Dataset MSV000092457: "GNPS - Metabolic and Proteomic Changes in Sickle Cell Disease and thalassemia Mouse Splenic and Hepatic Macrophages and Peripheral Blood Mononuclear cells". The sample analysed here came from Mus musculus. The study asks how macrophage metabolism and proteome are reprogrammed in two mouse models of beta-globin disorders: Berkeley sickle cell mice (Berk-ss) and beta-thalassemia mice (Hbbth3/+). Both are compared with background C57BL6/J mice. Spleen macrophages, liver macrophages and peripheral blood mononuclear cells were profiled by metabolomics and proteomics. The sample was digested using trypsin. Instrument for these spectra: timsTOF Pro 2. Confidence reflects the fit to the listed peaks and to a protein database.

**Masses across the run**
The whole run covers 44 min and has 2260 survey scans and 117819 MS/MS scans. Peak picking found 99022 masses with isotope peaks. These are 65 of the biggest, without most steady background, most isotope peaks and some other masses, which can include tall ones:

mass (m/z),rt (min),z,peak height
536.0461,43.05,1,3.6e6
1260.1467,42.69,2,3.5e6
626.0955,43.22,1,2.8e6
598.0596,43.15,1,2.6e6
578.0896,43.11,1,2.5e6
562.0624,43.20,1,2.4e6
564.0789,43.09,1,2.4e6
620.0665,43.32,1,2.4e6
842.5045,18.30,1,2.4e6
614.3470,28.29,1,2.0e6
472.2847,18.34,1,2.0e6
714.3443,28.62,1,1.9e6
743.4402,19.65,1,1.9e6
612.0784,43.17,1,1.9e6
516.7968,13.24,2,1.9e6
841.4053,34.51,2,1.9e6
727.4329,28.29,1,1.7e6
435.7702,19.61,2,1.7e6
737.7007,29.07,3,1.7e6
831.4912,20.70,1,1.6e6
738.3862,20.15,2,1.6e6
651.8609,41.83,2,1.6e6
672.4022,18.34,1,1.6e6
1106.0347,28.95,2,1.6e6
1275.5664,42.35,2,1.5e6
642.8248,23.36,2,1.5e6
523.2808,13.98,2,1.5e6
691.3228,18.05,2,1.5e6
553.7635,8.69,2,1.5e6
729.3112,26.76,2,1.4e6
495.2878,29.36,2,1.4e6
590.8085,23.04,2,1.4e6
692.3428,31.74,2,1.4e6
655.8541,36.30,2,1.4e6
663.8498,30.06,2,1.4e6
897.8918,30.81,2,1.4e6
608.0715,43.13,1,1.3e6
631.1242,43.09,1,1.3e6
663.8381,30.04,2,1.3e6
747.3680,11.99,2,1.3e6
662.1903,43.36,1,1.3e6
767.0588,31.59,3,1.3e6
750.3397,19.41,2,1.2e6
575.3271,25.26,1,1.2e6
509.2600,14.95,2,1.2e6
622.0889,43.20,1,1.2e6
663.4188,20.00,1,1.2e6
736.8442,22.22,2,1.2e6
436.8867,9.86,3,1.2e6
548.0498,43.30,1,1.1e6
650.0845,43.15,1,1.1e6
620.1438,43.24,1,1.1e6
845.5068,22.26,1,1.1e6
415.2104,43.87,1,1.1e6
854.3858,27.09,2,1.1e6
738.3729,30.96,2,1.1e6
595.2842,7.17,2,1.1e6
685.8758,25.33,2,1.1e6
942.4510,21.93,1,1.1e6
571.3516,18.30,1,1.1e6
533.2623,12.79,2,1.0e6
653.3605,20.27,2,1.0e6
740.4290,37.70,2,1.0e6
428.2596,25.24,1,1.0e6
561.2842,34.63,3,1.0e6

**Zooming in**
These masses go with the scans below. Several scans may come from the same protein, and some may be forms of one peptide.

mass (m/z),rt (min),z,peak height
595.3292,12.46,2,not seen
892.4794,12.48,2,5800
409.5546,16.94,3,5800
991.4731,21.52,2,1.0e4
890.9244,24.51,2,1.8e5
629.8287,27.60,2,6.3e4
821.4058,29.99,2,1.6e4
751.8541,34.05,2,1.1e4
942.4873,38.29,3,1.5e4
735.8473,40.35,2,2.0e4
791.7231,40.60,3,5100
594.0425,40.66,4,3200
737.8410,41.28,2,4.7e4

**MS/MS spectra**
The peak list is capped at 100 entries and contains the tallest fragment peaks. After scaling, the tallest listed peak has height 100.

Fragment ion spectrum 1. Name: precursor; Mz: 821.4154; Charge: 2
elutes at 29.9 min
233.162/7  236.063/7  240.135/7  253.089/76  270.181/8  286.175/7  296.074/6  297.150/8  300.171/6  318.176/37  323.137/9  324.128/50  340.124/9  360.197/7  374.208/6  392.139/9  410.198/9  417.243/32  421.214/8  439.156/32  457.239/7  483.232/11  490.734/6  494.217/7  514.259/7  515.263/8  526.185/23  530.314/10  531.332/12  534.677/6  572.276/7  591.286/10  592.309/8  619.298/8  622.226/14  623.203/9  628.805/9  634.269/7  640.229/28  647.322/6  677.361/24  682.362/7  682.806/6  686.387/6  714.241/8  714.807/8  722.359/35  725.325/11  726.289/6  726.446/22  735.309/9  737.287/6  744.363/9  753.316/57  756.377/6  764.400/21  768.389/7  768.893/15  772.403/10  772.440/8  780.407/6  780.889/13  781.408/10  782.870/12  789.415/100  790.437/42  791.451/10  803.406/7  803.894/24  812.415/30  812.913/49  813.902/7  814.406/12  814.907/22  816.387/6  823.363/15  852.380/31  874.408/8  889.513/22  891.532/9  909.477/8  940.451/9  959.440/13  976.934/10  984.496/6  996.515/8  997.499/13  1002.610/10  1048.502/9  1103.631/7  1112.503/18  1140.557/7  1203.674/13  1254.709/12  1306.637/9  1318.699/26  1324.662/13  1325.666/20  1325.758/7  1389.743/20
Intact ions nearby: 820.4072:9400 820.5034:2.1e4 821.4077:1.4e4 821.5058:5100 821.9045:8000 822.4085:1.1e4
ID: DHADSNIVIM[Oxidation]LVGNK
Est. probability: 99%
Alternative assignments: none found
From: Ras-related protein Rab-11B (Rab11b, P46638) (or a close relative)
Labelled peaks: 318.18: y3; 417.24: y4; 677.36: y6; 790.44: y7; 889.51: y8; 1002.61: y9; 1203.67: y11; 1318.70: y12; 1389.74: y13; 253.09: b2; 324.13: b3; 439.16: b4; 526.19: b5; 640.23: b6; 753.32: b7; 852.38: b8; 483.23: b9 2+; 1112.50: b10; 1324.66: b12; 726.45: y7-CH4SO; 622.23: b6-H2O; 623.20: b6-NH3; 735.31: b7-H2O; 1048.50: b10-CH4SO; 1306.64: b12-H2O; 789.42: prec-CH4SO 2+; 812.42: prec-H2O 2+; 812.91: prec-NH3 2+; 270.18: internal LVG; 374.21: internal IM[Oxidation]L; 1325.67: b12 13C

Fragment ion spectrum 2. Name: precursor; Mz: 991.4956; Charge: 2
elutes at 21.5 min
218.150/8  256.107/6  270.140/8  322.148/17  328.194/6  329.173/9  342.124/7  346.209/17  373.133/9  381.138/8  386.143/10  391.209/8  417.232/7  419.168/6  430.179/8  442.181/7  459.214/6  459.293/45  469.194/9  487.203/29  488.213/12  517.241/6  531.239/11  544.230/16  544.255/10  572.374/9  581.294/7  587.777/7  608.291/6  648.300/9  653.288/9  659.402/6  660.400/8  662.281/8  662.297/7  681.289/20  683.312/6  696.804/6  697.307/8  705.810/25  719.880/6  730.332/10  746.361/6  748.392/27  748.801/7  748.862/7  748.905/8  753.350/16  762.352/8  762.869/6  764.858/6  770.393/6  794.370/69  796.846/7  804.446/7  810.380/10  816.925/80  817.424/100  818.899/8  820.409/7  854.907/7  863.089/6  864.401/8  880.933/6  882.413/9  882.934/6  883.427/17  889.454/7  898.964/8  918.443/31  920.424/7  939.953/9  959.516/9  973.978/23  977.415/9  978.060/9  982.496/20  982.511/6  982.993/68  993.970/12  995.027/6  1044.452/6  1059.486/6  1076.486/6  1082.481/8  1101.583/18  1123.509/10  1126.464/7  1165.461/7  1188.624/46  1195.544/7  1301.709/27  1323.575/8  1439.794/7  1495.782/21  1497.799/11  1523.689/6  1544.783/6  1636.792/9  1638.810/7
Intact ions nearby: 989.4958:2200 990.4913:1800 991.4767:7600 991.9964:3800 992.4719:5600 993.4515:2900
ID: WYHGHISGGQAESLLQAK
Est. probability: 99%
Alternative assignments: none found
From: Tyrosine-protein phosphatase non-receptor type 6 (Ptpn6, P29351)
Labelled peaks: 218.15: y2; 346.21: y3; 459.29: y4; 572.37: y5; 659.40: y6; 1101.58: y11; 1188.62: y12; 1301.71: y13; 719.88: y14 2+; 1495.78: y15; 748.39: y15 2+; 816.93: y16 2+; 487.20: b3; 544.23: b4; 681.29: b5; 794.37: b6; 1123.51: b10; 1323.58: b12; 662.30: b12 2+; 705.81: b13 2+; 1523.69: b14; 762.35: b14 2+; 1636.79: b15; 818.90: b15 2+; 882.93: b16 2+; 918.44: b17 2+; 889.45: y17-H2O 2+; 469.19: b3-H2O; 920.42: b8-H2O; 653.29: b12-H2O 2+; 696.80: b13-H2O 2+; 697.31: b13-NH3 2+; 753.35: b14-H2O 2+; 810.38: b15-NH3 2+; 459.21: a3; 982.50: prec-H2O 2+; 982.99: prec-NH3 2+; 817.42: y16 2+ 13C

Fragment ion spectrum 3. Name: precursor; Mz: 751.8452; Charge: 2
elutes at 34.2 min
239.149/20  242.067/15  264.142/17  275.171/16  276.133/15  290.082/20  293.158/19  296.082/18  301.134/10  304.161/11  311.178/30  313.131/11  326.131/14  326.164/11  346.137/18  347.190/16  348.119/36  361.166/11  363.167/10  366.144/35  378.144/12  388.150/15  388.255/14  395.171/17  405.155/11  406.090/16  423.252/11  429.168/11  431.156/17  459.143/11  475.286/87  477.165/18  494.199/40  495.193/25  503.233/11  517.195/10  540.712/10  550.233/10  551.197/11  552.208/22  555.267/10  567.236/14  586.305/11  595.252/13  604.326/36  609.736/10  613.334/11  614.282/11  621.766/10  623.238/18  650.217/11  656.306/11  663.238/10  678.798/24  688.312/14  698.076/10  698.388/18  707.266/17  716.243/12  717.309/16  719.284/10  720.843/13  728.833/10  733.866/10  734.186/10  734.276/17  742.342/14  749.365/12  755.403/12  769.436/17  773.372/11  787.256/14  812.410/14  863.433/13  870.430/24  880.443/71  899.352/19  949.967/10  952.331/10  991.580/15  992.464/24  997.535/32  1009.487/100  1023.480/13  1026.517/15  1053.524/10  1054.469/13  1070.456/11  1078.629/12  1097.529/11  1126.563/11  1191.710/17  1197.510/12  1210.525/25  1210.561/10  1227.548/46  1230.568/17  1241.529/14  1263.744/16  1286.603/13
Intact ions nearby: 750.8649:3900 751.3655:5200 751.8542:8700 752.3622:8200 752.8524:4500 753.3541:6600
ID: AGFW[Dioxidation]EEFESLQK
Est. probability: 90%
Alternative assignments: none found
From: Tyrosine-protein phosphatase non-receptor type 6 (Ptpn6, P29351)
Labelled peaks: 275.17: y2; 388.26: y3; 475.29: y4; 604.33: y5; 880.44: y7; 1009.49: y8; 1227.55: y9; 614.28: y9 2+; 276.13: b3; 494.20: b4; 623.24: b5; 899.35: b7; 992.46: y8-NH3; 678.80: y10-H2O 2+; 734.28: b6-H2O; 595.25: a5; 552.21: internal GFW[Dioxidation]E

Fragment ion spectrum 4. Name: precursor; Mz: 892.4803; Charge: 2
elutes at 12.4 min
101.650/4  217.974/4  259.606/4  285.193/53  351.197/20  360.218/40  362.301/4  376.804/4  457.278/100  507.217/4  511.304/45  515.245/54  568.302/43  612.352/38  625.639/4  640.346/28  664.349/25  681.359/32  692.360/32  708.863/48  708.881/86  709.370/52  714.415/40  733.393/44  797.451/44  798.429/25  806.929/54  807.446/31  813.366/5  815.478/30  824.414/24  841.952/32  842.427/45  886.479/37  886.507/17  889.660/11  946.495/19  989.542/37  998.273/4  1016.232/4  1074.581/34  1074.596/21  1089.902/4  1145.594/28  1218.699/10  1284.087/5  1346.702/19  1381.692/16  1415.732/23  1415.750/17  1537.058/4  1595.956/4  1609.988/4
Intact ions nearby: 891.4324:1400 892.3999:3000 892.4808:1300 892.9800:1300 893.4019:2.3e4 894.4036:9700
ID: no confident match

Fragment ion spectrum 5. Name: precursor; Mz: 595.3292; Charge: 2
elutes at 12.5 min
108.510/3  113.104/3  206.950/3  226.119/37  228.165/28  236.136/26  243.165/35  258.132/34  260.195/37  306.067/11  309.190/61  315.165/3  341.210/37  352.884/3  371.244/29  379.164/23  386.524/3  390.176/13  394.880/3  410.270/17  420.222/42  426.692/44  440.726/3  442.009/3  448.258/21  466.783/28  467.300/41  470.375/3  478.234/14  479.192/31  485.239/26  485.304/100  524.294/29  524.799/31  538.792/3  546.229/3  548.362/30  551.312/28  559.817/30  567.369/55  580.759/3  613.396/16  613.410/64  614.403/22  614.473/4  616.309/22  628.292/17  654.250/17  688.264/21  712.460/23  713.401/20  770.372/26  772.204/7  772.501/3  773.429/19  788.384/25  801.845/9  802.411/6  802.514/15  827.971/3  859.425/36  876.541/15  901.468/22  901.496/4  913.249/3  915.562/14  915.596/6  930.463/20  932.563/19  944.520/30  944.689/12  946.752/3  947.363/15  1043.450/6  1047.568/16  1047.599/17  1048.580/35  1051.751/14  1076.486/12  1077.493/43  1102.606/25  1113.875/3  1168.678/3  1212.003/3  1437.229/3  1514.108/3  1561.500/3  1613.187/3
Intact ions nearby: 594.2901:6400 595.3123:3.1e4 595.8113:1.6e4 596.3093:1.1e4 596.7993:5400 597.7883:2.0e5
ID: AADGYVKPQIK
Est. probability: 99%
Alternative assignments: none found
From: Signal transducer and activator of transcription 5B (Stat5b, P42232)
Labelled peaks: 260.20: y2; 485.30: y4; 613.40: y5; 712.46: y6; 932.56: y8; 466.78: y8 2+; 1047.57: y9; 524.29: y9 2+; 559.82: y10 2+; 802.41: b8; 930.46: b9; 243.17: y2-NH3; 551.31: y10-NH3 2+; 524.80: y9 2+ 13C

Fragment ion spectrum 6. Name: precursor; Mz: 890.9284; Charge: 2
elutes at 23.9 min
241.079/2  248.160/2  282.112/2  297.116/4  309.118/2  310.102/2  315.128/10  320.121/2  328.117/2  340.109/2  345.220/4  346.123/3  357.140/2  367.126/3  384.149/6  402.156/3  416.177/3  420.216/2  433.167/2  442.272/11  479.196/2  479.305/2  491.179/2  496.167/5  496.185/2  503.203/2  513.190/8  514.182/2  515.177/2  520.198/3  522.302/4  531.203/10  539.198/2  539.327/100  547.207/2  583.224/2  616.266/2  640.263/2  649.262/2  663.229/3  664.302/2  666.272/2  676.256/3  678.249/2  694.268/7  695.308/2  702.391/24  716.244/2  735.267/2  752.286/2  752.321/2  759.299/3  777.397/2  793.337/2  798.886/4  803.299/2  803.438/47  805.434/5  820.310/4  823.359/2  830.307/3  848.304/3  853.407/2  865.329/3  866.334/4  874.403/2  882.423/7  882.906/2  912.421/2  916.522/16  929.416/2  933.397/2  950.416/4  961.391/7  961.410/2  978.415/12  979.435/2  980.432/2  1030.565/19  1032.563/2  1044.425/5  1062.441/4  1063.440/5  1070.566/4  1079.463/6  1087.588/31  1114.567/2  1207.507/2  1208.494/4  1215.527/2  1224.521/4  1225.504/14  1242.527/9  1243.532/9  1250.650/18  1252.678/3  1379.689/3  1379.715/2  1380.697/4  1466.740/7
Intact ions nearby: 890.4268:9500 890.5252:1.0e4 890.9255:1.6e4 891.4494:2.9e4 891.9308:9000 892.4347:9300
ID: GQESEYGNITYPPAVR
Est. probability: 99%
Alternative assignments: none found
From: Tyrosine-protein phosphatase non-receptor type 6 (Ptpn6, P29351)
Labelled peaks: 345.22: y3; 442.27: y4; 539.33: y5; 702.39: y6; 803.44: y7; 916.52: y8; 1030.57: y9; 1087.59: y10; 1250.65: y11; 1379.69: y12; 1466.74: y13; 315.13: b3; 402.16: b4; 531.20: b5; 694.27: b6; 865.33: b8; 978.42: b9; 1079.46: b10; 1242.53: b11; 522.30: y5-NH3; 1070.57: y10-NH3; 853.41: y15-H2O 2+; 297.12: b3-H2O; 384.15: b4-H2O; 513.19: b5-H2O; 514.18: b5-NH3; 676.26: b6-H2O; 848.30: b8-NH3; 961.39: b9-NH3; 1062.44: b10-NH3; 1224.52: b11-H2O; 1225.50: b11-NH3; 666.27: a6; 950.42: a9; 882.42: prec-NH3 2+; 346.12: internal ESE; 1063.44: b10-NH3 13C; 1243.53: b11 13C; 1380.70: y12 13C

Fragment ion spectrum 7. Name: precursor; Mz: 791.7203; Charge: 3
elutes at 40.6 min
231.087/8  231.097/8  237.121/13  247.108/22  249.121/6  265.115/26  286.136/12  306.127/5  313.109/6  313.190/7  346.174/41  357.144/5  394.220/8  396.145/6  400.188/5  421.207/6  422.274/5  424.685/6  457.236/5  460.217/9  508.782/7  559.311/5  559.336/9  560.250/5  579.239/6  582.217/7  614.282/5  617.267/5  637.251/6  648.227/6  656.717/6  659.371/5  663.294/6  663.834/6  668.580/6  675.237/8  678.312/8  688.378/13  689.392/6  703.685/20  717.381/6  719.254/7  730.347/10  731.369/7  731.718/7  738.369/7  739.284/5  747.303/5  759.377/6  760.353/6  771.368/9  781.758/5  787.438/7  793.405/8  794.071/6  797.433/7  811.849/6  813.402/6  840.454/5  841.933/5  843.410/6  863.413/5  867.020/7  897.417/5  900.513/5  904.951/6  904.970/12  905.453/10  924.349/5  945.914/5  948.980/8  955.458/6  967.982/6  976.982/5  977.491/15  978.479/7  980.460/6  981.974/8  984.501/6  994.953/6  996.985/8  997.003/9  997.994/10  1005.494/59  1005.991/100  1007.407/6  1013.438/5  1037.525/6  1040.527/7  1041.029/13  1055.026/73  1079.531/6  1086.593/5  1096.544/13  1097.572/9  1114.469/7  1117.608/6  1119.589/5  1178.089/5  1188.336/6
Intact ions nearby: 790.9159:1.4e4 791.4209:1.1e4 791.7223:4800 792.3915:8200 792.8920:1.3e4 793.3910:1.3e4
ID: YTVGGSETFDSLTDLVEHFKK
Est. probability: 90%
Alternative assignments: none found
From: Tyrosine-protein phosphatase non-receptor type 6 (Ptpn6, P29351)
Labelled peaks: 422.27: y3; 559.34: y4; 688.38: y5; 787.44: y6; 394.22: y6 2+; 900.51: y7; 904.95: y15 2+; 976.98: y17 2+; 1005.49: y18 2+; 1055.03: y19 2+; 703.69: y19 3+; 265.12: b2; 421.21: b4; 967.98: y17-H2O 2+; 996.99: y18-NH3 2+; 1096.54: y20-H2O 2+; 247.11: b2-H2O; 346.17: b3-H2O; 460.22: b5-H2O; 237.12: a2; 905.45: y15 2+ 13C; 1005.99: y18 2+ 13C

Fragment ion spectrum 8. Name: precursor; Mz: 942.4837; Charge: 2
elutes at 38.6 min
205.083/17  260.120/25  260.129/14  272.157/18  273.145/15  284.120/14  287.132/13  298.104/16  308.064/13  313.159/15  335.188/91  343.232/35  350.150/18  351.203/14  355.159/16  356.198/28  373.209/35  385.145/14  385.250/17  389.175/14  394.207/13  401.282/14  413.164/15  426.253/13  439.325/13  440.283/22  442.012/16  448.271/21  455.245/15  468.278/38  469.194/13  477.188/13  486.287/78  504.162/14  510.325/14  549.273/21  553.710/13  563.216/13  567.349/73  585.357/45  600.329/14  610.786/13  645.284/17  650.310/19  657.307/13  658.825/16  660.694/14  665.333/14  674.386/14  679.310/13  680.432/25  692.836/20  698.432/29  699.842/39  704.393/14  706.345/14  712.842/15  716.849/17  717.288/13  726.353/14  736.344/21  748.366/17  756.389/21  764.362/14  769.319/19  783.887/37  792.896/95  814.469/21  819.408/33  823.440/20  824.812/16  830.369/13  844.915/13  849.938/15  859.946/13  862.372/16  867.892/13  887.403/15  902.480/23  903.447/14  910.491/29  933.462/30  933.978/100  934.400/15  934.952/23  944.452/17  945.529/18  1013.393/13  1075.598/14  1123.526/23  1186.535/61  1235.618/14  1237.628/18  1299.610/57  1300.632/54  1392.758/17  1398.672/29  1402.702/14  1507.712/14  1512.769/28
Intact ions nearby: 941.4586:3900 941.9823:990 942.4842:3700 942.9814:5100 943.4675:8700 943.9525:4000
ID: TGTIIVIDM[Oxidation]LM[Oxidation]ESISTK
Est. probability: 90%
Alternative assignments: none found
From: Tyrosine-protein phosphatase non-receptor type 6 (Ptpn6, P29351)
Labelled peaks: 335.19: y3; 448.27: y4; 1186.54: y10; 1299.61: y11; 650.31: y11 2+; 1398.67: y12; 699.84: y12 2+; 756.39: y13 2+; 260.12: b3; 373.21: b4; 486.29: b5; 585.36: b6; 698.43: b7; 1235.62: y11-CH4SO; 468.28: b5-H2O; 567.35: b6-H2O; 680.43: b7-H2O; 933.46: prec-H2O 2+; 933.98: prec-NH3 2+; 272.16: internal GTI; 439.33: internal IIVI

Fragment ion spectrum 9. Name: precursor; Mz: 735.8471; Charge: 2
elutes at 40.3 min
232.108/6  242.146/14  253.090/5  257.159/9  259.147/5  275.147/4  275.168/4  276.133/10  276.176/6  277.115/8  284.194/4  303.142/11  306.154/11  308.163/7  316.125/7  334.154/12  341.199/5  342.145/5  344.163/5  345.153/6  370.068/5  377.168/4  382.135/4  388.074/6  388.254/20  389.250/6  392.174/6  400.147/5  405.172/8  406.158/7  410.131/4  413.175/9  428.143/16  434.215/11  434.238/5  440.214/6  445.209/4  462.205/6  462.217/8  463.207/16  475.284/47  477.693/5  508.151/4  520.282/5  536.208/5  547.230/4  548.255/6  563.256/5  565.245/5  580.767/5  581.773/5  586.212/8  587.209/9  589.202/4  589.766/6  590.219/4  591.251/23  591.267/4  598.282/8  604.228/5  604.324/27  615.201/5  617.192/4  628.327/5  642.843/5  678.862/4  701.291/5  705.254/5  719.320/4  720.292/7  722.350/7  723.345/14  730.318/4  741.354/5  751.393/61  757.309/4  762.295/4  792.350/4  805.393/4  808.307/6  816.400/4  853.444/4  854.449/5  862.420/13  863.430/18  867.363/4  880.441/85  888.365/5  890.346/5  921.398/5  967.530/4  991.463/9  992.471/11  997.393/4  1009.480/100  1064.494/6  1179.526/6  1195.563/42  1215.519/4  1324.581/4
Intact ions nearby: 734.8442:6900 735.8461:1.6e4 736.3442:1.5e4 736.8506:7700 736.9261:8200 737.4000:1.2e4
Against scan 3, the neutral mass is about 32.00 Da lighter. Recurring here: that scan's b3, y2, y3, y4, y5, y7 and y8. Moved by the same mass, divided by the ion's charge: scan 3's b5 to 591.25, b7 to 867.36, y9 to 1195.56, y9 2+ to 598.28.
ID: AGFWEEFESLQK
Est. probability: 99%
Alternative assignments: none found
From: Tyrosine-protein phosphatase non-receptor type 6 (Ptpn6, P29351)
Labelled peaks: 275.17: y2; 388.25: y3; 475.28: y4; 604.32: y5; 751.39: y6; 880.44: y7; 1009.48: y8; 1195.56: y9; 598.28: y9 2+; 276.13: b3; 462.22: b4; 591.25: b5; 720.29: b6; 867.36: b7; 1324.58: b11; 257.16: y2-H2O; 862.42: y7-H2O; 991.46: y8-H2O; 992.47: y8-NH3; 589.77: y9-NH3 2+; 434.22: a4; 563.26: a5; 277.12: internal EF; 316.13: internal WE; 334.15: internal FW; 406.16: internal EEF

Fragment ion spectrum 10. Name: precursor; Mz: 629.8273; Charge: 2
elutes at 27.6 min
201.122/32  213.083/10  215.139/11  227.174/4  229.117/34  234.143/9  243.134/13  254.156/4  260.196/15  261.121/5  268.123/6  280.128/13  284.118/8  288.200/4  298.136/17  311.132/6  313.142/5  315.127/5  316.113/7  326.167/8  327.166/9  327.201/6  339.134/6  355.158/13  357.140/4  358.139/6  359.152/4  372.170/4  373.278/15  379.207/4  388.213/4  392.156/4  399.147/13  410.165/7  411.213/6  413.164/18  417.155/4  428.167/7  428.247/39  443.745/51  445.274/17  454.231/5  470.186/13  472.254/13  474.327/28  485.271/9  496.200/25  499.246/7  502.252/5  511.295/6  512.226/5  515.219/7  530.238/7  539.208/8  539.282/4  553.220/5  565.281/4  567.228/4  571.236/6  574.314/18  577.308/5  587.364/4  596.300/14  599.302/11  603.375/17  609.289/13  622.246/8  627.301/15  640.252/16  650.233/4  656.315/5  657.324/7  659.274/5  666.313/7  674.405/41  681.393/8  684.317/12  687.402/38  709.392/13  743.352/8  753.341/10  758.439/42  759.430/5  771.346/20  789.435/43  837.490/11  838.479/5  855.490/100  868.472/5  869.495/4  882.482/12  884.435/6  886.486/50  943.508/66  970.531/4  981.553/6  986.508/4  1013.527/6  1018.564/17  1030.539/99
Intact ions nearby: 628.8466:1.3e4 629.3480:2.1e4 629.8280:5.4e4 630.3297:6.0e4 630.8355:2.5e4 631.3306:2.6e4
ID: DLSGPDAETLLK
Est. probability: 99%
Alternative assignments: none found
From: Tyrosine-protein phosphatase non-receptor type 6 (Ptpn6, P29351)
Labelled peaks: 260.20: y2; 373.28: y3; 474.33: y4; 603.38: y5; 674.41: y6; 789.44: y7; 886.49: y8; 443.75: y8 2+; 943.51: y9; 472.25: y9 2+; 1030.54: y10; 229.12: b2; 868.47: y8-H2O; 1013.53: y10-NH3; 298.14: b3-H2O; 355.16: b4-H2O; 201.12: a2; 316.11: internal DAE; 357.14: internal SGPD; 413.16: internal PDAE; 627.30: internal PDAETL

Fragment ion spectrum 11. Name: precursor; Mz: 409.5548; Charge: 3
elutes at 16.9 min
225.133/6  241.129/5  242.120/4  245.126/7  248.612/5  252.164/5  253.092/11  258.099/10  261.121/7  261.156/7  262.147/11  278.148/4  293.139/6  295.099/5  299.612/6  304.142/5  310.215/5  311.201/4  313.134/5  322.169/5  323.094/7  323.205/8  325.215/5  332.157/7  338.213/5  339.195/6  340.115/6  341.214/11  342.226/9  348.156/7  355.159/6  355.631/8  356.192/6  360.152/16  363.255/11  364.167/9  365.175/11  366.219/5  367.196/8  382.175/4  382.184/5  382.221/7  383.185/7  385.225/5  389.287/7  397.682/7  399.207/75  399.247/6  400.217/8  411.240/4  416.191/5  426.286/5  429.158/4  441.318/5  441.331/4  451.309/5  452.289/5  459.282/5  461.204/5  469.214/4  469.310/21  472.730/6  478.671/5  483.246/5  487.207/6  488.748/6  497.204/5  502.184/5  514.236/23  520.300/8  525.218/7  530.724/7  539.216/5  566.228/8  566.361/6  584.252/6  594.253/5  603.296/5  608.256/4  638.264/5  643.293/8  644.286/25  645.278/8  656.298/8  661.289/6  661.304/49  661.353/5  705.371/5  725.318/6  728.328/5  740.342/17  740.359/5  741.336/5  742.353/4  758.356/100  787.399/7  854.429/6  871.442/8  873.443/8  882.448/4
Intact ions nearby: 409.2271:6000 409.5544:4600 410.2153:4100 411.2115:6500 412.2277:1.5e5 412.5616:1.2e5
ID: KNILPFDHSR
Est. probability: 99%
Alternative assignments: none found
From: Tyrosine-protein phosphatase non-receptor type 6 (Ptpn6, P29351)
Labelled peaks: 262.15: y2; 399.21: y3; 514.24: y4; 661.30: y5; 758.36: y6; 871.44: y7; 469.31: b4; 566.36: b5; 245.13: y2-NH3; 382.18: y3-NH3; 497.20: y4-NH3; 643.29: y5-H2O; 644.29: y5-NH3; 740.34: y6-H2O; 741.34: y6-NH3; 854.43: y7-NH3; 225.13: b2-H2O; 338.21: b3-H2O; 451.31: b4-H2O; 452.29: b4-NH3; 441.32: a4; 253.09: internal DH; 341.21: internal NIL; 360.15: internal PFD

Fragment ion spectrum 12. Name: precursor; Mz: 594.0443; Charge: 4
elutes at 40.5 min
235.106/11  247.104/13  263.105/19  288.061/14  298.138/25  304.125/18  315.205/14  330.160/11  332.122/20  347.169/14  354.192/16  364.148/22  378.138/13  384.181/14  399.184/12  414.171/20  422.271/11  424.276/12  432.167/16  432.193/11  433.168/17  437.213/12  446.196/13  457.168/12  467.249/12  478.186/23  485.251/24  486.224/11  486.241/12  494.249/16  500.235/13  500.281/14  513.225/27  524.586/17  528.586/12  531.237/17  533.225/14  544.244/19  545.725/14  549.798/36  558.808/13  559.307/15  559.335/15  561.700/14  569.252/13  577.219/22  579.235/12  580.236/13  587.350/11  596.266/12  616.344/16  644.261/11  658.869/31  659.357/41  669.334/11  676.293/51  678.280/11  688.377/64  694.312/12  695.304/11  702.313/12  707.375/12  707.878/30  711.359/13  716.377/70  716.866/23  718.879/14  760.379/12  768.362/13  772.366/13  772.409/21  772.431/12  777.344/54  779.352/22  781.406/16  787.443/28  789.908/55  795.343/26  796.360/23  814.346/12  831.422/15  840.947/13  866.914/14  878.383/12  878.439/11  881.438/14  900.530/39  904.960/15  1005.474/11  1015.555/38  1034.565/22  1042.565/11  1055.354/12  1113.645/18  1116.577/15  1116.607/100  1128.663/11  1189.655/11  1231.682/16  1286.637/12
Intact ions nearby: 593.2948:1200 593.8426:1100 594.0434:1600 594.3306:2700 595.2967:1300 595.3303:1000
The same neutral mass as scan 7, in a different charge state and at about the same time. Shared peaks include that scan's y3, y4, y5, y6, y7 and y15 2+.
ID: YTVGGSETFDSLTDLVEHFKK
Est. probability: 99%
Alternative assignments: none found
From: Tyrosine-protein phosphatase non-receptor type 6 (Ptpn6, P29351)
Labelled peaks: 422.27: y3; 559.34: y4; 688.38: y5; 787.44: y6; 900.53: y7; 1015.56: y8; 1116.61: y9; 558.81: y9 2+; 658.87: y11 2+; 716.38: y12 2+; 789.91: y13 2+; 904.96: y15 2+; 694.31: b7; 795.34: b8; 549.80: y9-H2O 2+; 707.38: y12-H2O 2+; 707.88: y12-NH3 2+; 781.41: y13-NH3 2+; 831.42: y14-H2O 2+; 247.10: b2-H2O; 676.29: b7-H2O; 777.34: b8-H2O; 364.15: internal TFD; 559.31: y9 2+ 13C

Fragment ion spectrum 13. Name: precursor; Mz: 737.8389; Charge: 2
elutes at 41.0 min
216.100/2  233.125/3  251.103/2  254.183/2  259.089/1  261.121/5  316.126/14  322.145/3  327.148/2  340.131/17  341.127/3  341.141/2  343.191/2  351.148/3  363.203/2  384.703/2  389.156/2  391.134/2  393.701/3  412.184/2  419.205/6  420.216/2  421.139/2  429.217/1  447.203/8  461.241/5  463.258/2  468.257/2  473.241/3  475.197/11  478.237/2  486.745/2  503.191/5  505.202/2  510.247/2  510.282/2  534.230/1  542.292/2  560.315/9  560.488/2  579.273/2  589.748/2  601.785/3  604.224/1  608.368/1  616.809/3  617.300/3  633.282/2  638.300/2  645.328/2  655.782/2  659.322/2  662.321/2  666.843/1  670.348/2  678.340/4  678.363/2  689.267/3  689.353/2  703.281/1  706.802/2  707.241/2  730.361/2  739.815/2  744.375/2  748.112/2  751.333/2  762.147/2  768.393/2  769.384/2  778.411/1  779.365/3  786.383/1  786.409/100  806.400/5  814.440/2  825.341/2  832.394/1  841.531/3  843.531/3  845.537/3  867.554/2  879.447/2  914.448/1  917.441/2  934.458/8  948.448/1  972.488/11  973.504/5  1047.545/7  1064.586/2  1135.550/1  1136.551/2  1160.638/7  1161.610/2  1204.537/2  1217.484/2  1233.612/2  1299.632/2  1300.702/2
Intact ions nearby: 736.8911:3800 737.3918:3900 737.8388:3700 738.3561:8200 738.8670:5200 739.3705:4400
ID: C[Pyro-carbamidomethyl]VPYWPEVGTQR
Est. probability: 75%
Alternative assignments: none found
From: Tyrosine-protein phosphatase non-receptor type 6 (Ptpn6, P29351), if the peptide is right
Labelled peaks: 461.24: y4; 560.32: y5; 689.35: y6; 786.41: y7; 393.70: y7 2+; 972.49: y8; 486.75: y8 2+; 1135.55: y9; 616.81: y10 2+; 340.13: b3; 503.19: b4; 689.27: b5; 542.29: y5-H2O; 768.39: y7-H2O; 769.38: y7-NH3; 384.70: y7-H2O 2+; 478.24: y8-NH3 2+; 475.20: a4; 233.13: internal PY-CO; 261.12: internal PY; 447.20: internal PYW; 1136.55: y9 13C

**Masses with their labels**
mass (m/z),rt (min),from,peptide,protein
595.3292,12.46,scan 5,AADGYVKPQIK,Stat5b
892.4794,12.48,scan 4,unlabelled,-
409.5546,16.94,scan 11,KNILPFDHSR,Ptpn6
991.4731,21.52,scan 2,WYHGHISGGQAESLLQAK,Ptpn6
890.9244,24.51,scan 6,GQESEYGNITYPPAVR,Ptpn6
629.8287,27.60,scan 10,DLSGPDAETLLK,Ptpn6
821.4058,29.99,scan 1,DHADSNIVIM[Oxidation]LVGNK,Rab11b (or a close relative)
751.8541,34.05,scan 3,AGFW[Dioxidation]EEFESLQK,Ptpn6
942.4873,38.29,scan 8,TGTIIVIDM[Oxidation]LM[Oxidation]ESISTK,Ptpn6
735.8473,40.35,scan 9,AGFWEEFESLQK,Ptpn6
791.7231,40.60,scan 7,YTVGGSETFDSLTDLVEHFKK,Ptpn6
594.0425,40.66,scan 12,YTVGGSETFDSLTDLVEHFKK,Ptpn6
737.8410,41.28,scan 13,C[Pyro-carbamidomethyl]VPYWPEVGTQR (uncertain),"Ptpn6, if the peptide is right"

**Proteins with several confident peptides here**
- Scans 2, 3, 6, 7, 8, 9, 10, 11 and 12: 7 peptides of Tyrosine-protein phosphatase non-receptor type 6 (Ptpn6, P29351). These scans cover residues 8-19, 110-127, 176-196, 242-253, 277-286, 460-476 and 531-546 of its 595 residues. Scan 13 may belong here too.